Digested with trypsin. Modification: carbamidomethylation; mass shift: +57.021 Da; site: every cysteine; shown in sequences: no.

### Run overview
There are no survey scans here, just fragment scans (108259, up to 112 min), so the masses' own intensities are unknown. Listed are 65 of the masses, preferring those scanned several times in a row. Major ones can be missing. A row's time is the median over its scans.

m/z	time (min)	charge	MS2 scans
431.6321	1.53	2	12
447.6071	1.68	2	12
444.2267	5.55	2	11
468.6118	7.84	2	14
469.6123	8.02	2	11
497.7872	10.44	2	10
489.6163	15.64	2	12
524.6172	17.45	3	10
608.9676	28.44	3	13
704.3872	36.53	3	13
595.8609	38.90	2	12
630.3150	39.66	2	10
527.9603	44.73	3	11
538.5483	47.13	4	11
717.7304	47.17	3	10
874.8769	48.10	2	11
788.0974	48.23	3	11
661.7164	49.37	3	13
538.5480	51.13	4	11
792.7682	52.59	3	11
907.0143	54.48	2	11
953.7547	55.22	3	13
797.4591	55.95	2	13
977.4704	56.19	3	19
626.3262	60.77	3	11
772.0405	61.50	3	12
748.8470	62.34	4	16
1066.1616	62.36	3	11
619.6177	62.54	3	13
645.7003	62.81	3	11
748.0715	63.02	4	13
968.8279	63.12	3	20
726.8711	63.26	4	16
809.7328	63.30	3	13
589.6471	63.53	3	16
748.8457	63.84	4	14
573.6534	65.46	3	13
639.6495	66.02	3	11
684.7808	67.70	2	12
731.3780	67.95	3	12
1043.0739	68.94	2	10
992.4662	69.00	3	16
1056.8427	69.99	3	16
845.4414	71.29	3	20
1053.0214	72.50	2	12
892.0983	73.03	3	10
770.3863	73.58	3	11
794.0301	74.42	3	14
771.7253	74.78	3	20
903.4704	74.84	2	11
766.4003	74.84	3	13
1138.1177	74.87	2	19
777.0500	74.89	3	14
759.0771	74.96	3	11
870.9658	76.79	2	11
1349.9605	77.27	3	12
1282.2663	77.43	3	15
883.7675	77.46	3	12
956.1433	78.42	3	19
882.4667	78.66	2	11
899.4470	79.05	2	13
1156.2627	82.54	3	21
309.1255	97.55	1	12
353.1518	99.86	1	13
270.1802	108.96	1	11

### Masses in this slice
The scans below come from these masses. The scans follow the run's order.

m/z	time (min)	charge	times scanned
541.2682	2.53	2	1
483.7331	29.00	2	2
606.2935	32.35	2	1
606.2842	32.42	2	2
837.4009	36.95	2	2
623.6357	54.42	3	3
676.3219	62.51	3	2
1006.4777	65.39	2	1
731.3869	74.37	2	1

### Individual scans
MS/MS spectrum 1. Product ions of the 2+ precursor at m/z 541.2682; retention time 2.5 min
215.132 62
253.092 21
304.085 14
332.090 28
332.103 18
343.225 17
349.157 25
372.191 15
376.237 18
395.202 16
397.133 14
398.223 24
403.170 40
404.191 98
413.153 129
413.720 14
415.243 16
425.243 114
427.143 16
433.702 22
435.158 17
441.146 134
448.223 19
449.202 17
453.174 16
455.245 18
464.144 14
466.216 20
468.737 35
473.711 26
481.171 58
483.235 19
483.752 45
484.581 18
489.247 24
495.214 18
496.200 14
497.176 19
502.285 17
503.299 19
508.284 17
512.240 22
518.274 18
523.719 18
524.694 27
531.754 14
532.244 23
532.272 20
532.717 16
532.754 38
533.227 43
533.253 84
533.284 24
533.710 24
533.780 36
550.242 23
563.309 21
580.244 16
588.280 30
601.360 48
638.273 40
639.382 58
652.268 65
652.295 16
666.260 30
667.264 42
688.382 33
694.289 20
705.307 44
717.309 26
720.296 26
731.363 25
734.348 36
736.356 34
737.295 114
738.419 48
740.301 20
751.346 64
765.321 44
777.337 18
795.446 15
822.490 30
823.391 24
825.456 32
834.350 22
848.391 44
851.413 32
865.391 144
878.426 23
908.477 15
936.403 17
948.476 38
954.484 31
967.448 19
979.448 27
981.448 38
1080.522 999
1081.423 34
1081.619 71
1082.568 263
Assigned peaks: 502.285 [y6], 601.360 [y7 +V], 738.419 [y8 +H], 795.446 [y9 +G], 398.223 [y9^2], 455.245 [y10^2 +N], 483.752 [y11^2 +G], 481.171 [b5], 580.244 [b6 +V], 765.321 [b9 +GAG], 464.144 [b5-NH3], 532.272 [precursor-H2O^2], 532.754 [precursor-NH3^2]
Match: DGNGHVGAGLGK
Reliability: very likely

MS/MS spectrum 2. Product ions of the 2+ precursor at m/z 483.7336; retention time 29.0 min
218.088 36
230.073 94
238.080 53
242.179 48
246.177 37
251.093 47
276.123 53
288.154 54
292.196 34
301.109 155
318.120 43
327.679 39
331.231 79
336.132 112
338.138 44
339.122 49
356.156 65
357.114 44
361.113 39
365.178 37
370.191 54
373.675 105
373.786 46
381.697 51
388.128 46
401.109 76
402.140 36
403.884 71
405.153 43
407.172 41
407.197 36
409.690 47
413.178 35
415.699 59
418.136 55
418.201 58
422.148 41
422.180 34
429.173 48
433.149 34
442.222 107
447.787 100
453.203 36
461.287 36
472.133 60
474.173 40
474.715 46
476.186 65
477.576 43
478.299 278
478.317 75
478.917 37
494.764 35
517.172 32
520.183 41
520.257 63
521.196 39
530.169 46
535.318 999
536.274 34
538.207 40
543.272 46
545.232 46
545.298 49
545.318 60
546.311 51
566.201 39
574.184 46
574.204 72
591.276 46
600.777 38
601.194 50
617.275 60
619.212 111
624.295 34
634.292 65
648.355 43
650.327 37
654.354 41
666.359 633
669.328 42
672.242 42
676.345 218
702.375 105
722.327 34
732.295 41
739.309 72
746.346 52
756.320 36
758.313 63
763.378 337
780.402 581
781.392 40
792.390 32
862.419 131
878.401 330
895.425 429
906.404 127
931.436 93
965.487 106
Assigned peaks: 331.231 [y3 +ALK], 478.299 [y4 +F], 535.318 [y5 +G], 666.359 [y6 +M], 780.402 [y7 +N], 895.425 [y8 +D], 301.109 [b3 +ADN], 763.378 [y7-NH3], 878.401 [y8-NH3], 619.212 [b6-NH3], 230.073 [DN internal], 336.132 [MGF internal], 361.113 [DNM internal], 407.172 [MGFA internal], 418.136 [DNMG internal]
Match: ADNMGFALK
Reliability: near certain

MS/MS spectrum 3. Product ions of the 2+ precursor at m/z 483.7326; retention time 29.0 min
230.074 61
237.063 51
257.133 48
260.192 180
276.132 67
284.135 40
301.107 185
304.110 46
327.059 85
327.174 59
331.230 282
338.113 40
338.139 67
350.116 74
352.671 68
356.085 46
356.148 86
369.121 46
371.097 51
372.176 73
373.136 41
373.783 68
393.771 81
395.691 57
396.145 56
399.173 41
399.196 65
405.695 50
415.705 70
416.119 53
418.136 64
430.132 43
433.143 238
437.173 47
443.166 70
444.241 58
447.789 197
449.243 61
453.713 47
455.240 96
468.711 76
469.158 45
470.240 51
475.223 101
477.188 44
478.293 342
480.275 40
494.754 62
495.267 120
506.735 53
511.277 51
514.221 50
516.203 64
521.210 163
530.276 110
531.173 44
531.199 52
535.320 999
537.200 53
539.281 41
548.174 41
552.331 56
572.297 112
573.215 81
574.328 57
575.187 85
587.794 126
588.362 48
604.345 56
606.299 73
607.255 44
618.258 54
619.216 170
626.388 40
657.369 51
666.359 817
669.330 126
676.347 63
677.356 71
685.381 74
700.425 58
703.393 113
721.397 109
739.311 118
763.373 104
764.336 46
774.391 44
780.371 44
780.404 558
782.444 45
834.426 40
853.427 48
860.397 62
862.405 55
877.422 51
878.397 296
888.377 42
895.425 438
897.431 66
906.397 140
The same precursor as scan 2 and at about the same time. Recurring here: scan 2's b3, y3, y4, y5, y6, y7 and y8.
Assigned peaks: 260.192 [y2 +LK], 331.230 [y3 +A], 478.293 [y4 +F], 535.320 [y5 +G], 666.359 [y6 +M], 780.404 [y7 +N], 895.425 [y8 +D], 301.107 [b3 +ADN], 763.373 [y7-NH3], 877.422 [y8-H2O], 878.397 [y8-NH3], 619.216 [b6-NH3], 475.223 [precursor-NH3^2], 230.074 [DN internal], 276.132 [GFA internal], 418.136 [DNMG internal]
Match: ADNMGFALK
Reliability: near certain

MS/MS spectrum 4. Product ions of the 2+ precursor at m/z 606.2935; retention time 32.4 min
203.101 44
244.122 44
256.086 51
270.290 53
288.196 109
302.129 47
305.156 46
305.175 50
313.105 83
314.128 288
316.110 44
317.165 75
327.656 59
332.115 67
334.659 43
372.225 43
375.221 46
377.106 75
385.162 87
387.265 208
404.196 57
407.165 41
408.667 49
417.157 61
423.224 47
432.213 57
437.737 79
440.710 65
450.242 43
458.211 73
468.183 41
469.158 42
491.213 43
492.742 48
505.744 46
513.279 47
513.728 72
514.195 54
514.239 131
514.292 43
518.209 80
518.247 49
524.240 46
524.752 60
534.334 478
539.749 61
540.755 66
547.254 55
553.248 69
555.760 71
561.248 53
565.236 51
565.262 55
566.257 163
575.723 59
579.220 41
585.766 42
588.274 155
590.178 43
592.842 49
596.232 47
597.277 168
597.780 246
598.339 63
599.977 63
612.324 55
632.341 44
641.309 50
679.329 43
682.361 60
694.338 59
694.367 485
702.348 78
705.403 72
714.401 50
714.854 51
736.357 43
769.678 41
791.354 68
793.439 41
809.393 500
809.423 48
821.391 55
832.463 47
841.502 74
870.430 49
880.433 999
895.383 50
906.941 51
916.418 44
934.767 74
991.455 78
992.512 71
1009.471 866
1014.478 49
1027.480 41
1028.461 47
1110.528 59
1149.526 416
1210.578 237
Assigned peaks: 288.196 [y2 +LR], 387.265 [y3 +V], 534.334 [y4 +F], 694.367 [y5 +C], 809.393 [y6 +D], 880.433 [y7 +A], 440.710 [y7^2], 1009.471 [y8 +E], 1110.528 [y9 +T], 555.760 [y9^2], 203.101 [b2 +TT], 518.209 [b5 +EAD], 432.213 [y7-NH3^2], 991.455 [y8-H2O], 547.254 [y9-NH3^2], 314.128 [b3-H2O], 597.277 [precursor-H2O^2], 597.780 [precursor-NH3^2], 316.110 [EAD internal], 417.157 [TEAD internal]
Match: TTEADCFVLR
Reliability: very likely

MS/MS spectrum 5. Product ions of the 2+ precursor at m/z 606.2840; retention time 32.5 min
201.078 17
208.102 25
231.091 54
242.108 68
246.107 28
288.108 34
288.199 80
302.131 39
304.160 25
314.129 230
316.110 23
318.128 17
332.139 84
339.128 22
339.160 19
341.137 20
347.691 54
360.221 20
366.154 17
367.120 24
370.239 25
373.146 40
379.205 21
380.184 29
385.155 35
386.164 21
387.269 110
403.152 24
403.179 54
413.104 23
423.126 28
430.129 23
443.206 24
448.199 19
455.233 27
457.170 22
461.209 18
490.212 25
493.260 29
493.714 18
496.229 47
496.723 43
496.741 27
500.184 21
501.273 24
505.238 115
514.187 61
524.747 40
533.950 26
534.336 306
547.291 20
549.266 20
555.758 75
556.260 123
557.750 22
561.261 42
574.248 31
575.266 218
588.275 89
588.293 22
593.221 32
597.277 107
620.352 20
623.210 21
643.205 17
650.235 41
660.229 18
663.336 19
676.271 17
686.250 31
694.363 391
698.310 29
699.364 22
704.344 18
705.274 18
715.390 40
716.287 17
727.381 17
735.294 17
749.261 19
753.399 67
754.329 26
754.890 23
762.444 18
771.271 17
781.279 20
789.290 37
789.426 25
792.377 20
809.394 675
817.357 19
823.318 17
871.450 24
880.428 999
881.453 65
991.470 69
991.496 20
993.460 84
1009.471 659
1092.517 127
The same precursor as scan 4 and at about the same time. Shared peaks include that scan's y2, y3, y4, y5, y6, y7, y8 and y9^2.
Assigned peaks: 288.199 [y2 +LR], 387.269 [y3 +V], 534.336 [y4 +F], 694.363 [y5 +C], 347.691 [y5^2], 809.394 [y6 +D], 880.428 [y7 +A], 1009.471 [y8 +E], 505.238 [y8^2], 555.758 [y9^2 +T], 332.139 [b3 +TTE], 403.179 [b4 +A], 370.239 [y3-NH3], 792.377 [y6-NH3], 991.470 [y8-H2O], 496.229 [y8-H2O^2], 496.723 [y8-NH3^2], 1092.517 [y9-H2O], 314.129 [b3-H2O], 660.229 [b6-H2O], 597.277 [precursor-H2O^2], 302.131 [TEA internal], 316.110 [EAD internal]
Match: TTEADCFVLR
Reliability: near certain

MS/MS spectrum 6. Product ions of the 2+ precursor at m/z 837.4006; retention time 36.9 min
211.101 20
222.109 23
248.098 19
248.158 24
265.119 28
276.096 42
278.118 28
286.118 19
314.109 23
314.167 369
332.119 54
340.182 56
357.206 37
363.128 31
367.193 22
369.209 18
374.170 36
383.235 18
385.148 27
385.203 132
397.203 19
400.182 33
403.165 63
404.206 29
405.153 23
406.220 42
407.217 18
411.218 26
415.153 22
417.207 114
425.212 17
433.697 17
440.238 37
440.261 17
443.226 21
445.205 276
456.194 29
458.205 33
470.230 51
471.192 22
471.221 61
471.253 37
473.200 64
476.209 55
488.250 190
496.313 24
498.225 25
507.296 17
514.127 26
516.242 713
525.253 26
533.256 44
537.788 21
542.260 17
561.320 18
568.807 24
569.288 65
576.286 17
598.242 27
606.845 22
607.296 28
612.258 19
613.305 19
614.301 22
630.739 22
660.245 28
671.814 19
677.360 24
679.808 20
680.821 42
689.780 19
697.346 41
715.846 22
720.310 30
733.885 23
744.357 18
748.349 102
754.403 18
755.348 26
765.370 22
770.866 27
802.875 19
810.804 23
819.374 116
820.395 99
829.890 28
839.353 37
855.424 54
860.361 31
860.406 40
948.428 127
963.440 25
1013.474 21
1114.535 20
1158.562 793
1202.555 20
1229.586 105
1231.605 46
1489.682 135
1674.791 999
Assigned peaks: 533.256 [y4], 748.349 [y6 +NT], 819.374 [y7 +A], 948.428 [y8 +E], 1158.562 [y10 +PL], 1229.586 [y11 +A], 680.821 [y12^2 +M], 1489.682 [y13 +E], 314.167 [b3 +ALE], 445.205 [b4 +M], 516.242 [b5 +A], 613.305 [b6 +P], 855.424 [b8 +LE], 671.814 [y12-H2O^2], 488.250 [a5], 374.170 [LEM internal]
Match: ALEMAPLEANTEEQK
Reliability: near certain

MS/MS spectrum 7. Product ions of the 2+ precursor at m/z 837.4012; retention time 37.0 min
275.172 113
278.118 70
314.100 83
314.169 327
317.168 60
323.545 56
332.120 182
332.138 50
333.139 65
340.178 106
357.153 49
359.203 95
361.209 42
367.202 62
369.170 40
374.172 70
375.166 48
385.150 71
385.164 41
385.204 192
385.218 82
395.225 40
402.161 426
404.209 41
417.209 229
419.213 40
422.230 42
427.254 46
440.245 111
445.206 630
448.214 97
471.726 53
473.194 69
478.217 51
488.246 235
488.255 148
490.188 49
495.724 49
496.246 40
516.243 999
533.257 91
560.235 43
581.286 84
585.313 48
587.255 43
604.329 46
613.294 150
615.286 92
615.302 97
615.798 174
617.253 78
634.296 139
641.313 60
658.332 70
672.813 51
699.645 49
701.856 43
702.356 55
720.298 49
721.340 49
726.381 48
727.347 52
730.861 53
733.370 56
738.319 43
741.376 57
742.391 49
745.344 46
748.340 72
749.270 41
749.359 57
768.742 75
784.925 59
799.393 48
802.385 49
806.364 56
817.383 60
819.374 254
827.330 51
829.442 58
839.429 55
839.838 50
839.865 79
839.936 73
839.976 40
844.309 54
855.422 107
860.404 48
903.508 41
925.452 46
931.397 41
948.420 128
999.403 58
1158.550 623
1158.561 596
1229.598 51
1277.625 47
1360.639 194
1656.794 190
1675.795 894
The same precursor as scan 6 and at about the same time. Recurring here: scan 6's b6, b8, y4, y6, y7, y8, y10 and y11.
Assigned peaks: 275.172 [y2 +QK], 404.209 [y3 +E], 533.257 [y4 +E], 634.296 [y5 +T], 748.340 [y6 +N], 819.374 [y7 +A], 948.420 [y8 +E], 1158.561 [y10 +PL], 1229.598 [y11 +A], 615.302 [y11^2], 1360.639 [y12 +M], 745.344 [y13^2 +E], 314.169 [b3 +ALE], 445.206 [b4 +M], 516.243 [b5 +A], 613.294 [b6 +P], 726.381 [b7 +L], 855.422 [b8 +E], 931.397 [y8-NH3], 374.172 [LEM internal]
Match: ALEMAPLEANTEEQK
Reliability: near certain

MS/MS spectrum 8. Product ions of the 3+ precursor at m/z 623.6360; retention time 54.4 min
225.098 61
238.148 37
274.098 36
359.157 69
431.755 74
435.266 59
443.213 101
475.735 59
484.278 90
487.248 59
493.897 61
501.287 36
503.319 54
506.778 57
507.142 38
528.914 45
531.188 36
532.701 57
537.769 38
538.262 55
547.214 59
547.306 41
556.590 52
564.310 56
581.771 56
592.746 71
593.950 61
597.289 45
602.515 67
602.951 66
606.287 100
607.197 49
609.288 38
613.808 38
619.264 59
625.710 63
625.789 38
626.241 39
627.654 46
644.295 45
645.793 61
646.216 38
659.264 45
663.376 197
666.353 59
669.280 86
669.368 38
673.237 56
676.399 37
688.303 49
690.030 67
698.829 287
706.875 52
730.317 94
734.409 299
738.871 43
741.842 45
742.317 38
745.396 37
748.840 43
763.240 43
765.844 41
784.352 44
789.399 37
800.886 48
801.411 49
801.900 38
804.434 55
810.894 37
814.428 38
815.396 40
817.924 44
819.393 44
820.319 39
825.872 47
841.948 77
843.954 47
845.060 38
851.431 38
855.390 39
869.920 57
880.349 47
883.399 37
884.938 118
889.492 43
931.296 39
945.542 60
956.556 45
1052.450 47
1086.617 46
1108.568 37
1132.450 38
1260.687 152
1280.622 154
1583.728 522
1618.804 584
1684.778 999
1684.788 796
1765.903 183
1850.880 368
Assigned peaks: 435.266 [y3 +FLR], 564.310 [y4 +E], 663.376 [y5 +V], 734.409 [y6 +A], 431.755 [y7^2 +K], 1108.568 [y9 +MD], 1280.622 [y11 +GD], 748.840 [y13^2 +TD], 1583.728 [y14 +S], 1684.788 [y15 +T], 644.295 [b13-H2O^2], 274.098 [TDG internal]
Match: ALTSTDGDMDKAVEFLR
Reliability: near certain

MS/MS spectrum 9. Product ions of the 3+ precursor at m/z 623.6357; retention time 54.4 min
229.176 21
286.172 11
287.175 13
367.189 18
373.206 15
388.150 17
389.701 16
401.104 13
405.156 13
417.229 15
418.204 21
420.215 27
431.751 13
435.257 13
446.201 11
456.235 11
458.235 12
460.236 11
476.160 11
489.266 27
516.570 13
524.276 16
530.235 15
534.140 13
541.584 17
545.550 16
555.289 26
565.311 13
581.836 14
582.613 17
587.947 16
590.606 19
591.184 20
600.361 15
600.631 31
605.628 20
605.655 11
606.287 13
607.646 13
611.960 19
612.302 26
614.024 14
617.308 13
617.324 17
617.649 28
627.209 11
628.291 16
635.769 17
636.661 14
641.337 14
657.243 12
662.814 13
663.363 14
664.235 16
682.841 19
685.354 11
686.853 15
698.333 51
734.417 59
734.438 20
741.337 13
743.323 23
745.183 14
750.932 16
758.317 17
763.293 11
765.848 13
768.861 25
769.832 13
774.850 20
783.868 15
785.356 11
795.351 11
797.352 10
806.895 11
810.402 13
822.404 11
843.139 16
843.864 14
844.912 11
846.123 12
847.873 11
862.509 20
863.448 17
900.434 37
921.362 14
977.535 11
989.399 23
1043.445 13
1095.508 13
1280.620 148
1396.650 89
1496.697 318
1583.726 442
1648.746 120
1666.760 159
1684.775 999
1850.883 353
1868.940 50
Same precursor as scan 8 and at about the same time. Shared peaks include that scan's y6, y11, y14 and y15.
Assigned peaks: 734.417 [y6], 862.509 [y7 +K], 977.535 [y8 +D], 489.266 [y8^2], 612.302 [y10^2 +DM], 1280.620 [y11 +G], 698.333 [y12^2 +D], 1496.697 [y13 +T], 1583.726 [y14 +S], 1684.775 [y15 +T], 286.172 [b3 +ALT], 373.206 [b4 +S], 1666.760 [y15-H2O], 628.291 [b7-H2O], 743.323 [b8-H2O], 405.156 [TSTD internal], 446.201 [MDKA internal]
Match: ALTSTDGDMDKAVEFLR
Reliability: near certain

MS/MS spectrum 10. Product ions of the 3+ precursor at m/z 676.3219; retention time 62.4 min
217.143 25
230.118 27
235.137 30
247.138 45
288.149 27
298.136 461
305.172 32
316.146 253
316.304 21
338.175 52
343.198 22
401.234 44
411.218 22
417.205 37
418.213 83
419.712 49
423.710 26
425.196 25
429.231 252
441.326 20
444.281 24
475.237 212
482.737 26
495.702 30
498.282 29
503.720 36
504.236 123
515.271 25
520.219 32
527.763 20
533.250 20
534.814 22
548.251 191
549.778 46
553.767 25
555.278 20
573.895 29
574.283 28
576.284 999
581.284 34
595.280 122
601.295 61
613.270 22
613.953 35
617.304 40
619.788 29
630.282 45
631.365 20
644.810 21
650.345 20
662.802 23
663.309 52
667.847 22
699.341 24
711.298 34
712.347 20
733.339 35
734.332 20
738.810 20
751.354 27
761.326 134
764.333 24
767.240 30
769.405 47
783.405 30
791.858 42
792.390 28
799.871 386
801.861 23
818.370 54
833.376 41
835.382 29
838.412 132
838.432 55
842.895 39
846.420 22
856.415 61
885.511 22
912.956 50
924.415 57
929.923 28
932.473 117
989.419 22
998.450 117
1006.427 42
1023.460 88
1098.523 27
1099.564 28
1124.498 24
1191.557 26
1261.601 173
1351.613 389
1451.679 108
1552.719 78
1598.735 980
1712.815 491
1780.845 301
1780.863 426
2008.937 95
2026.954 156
Assigned peaks: 418.213 [y3 +WGR], 475.237 [y4 +G], 576.284 [y5 +T], 338.175 [y6^2 +V], 838.412 [y7 +Y], 419.712 [y7^2], 998.450 [y8 +C], 548.251 [y9^2 +P], 751.354 [y12^2 +KDY], 1598.735 [y13 +P], 799.871 [y13^2], 856.415 [y14^2 +L], 912.956 [y15^2 +L], 316.146 [b3 +DSL], 429.231 [b4 +L], 769.405 [b7 +PKD], 932.473 [b8 +Y], 515.271 [b9^2 +P], 595.280 [b10^2 +C], 1451.679 [b12 +YV], 1552.719 [b13 +T], 298.136 [b3-H2O], 411.218 [b4-H2O], 288.149 [a3], 2026.954 [precursor], 520.219 [PCYV internal], 601.295 [PKDYP internal], 761.326 [PKDYPC internal]
Match: DSLLPKDYPCYVTGWGR
Reliability: near certain

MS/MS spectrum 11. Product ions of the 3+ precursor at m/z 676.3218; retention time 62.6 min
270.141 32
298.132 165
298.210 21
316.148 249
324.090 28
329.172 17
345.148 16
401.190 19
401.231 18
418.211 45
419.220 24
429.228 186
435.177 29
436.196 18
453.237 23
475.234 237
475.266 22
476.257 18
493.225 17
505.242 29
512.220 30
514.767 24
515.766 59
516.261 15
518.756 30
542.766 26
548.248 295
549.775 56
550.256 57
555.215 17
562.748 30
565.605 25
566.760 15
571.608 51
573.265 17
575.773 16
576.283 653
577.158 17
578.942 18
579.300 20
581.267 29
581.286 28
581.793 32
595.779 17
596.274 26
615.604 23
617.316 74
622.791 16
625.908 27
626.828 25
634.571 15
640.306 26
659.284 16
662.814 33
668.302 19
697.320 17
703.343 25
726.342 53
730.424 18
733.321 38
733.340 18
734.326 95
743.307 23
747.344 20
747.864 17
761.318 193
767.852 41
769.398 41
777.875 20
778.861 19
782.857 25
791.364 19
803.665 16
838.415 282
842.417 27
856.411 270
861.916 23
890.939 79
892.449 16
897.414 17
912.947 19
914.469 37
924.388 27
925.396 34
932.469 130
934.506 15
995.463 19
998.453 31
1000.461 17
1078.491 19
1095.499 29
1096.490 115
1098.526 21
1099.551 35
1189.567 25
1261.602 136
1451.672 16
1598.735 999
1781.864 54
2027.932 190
Same precursor as scan 10 and at about the same time. Recurring here: that scan's y4, y5, y7, y8, y9^2, y13, y14^2 and y15^2.
Assigned peaks: 418.211 [y3 +WGR], 475.234 [y4 +G], 576.283 [y5 +T], 838.415 [y7 +YV], 998.453 [y8 +C], 1095.499 [y9 +P], 548.248 [y9^2], 1598.735 [y13], 856.411 [y14^2 +L], 912.947 [y15^2 +L], 316.148 [b3 +DSL], 429.228 [b4 +L], 769.398 [b7 +PKD], 932.469 [b8 +Y], 1189.567 [b10 +PC], 1451.672 [b12 +YV], 726.342 [b12^2], 401.190 [y3-NH3], 329.172 [y6-H2O^2], 1078.491 [y9-NH3], 791.364 [y13-NH3^2], 298.132 [b3-H2O], 914.469 [b8-H2O], 668.302 [b11-NH3^2], 767.852 [b13-H2O^2], 761.318 [PKDYPC internal]
Match: DSLLPKDYPCYVTGWGR
Reliability: near certain

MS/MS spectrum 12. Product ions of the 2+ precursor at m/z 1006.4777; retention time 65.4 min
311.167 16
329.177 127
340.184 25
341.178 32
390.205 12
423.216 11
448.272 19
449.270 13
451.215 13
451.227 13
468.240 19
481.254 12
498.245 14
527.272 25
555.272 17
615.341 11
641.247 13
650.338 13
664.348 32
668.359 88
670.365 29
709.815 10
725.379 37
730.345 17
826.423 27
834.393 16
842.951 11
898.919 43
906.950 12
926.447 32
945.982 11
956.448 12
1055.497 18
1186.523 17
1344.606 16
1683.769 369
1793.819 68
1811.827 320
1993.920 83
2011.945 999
Assigned peaks: 448.272 [y4], 664.348 [y6 +SE], 926.447 [y8 +DF], 1055.497 [y9 +E], 1186.523 [y10 +M], 1344.606 [y12 +GT], 1683.769 [y15 +PEL], 1811.827 [y16 +Q], 329.177 [b3 +TVQ], 555.272 [b5 +PE], 668.359 [b6 +L], 725.379 [b7 +G], 826.423 [b8 +T], 1793.819 [y16-H2O], 311.167 [b3-H2O], 650.338 [b6-H2O], 2011.945 [precursor], 340.184 [PEL internal], 468.240 [QPEL internal]
Match: TVQPELGTMEDFSELTSK
Reliability: near certain

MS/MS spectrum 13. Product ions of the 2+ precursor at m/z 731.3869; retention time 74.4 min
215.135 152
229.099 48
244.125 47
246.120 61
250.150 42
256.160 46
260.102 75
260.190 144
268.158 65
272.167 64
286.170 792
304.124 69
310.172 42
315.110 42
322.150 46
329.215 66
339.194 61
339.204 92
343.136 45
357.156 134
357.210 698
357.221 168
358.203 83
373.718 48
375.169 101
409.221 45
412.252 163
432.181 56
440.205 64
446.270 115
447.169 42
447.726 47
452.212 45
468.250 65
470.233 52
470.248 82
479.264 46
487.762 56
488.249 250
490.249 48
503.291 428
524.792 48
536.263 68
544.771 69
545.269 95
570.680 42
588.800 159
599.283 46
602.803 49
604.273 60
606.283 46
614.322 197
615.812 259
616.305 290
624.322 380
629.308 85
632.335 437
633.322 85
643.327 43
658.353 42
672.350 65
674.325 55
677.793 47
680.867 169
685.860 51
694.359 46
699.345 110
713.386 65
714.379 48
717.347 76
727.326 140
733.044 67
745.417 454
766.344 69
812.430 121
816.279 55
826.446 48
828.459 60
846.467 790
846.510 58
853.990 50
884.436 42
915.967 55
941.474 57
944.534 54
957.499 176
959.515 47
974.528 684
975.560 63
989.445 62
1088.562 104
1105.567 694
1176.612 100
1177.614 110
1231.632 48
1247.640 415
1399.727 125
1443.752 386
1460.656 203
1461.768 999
Assigned peaks: 260.190 [y2 +IK], 446.270 [y3 +W], 503.291 [y4 +G], 632.335 [y5 +E], 745.417 [y6 +L], 846.467 [y7 +T], 974.528 [y8 +Q], 487.762 [y8^2], 1105.567 [y9 +M], 1176.612 [y10 +A], 588.800 [y10^2], 1247.640 [y11 +A], 624.322 [y11^2], 680.867 [y12^2 +I], 215.135 [b2 +TI], 286.170 [b3 +A], 357.210 [b4 +A], 488.249 [b5 +M], 616.305 [b6 +Q], 717.347 [b7 +T], 614.322 [y5-H2O], 828.459 [y7-H2O], 957.499 [y8-NH3], 544.771 [y9-NH3^2], 615.812 [y11-NH3^2], 672.350 [y12-NH3^2], 268.158 [b3-H2O], 339.204 [b4-H2O], 470.248 [b5-H2O], 599.283 [b6-NH3], 699.345 [b7-H2O], 812.430 [b8-H2O], 941.474 [b9-H2O], 329.215 [a4], 1461.768 [precursor], 260.102 [MQ internal], 1177.614 [y10 13C]
Match: TIAAMQTLEGWIK
Reliability: near certain

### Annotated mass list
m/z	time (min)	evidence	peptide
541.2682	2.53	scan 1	DGNGHVGAGLGK
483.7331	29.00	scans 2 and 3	ADNMGFALK
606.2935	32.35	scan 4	TTEADCFVLR
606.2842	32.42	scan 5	TTEADCFVLR
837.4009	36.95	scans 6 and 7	ALEMAPLEANTEEQK
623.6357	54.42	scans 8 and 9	ALTSTDGDMDKAVEFLR
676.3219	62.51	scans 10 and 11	DSLLPKDYPCYVTGWGR
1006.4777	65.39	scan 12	TVQPELGTMEDFSELTSK
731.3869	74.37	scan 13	TIAAMQTLEGWIK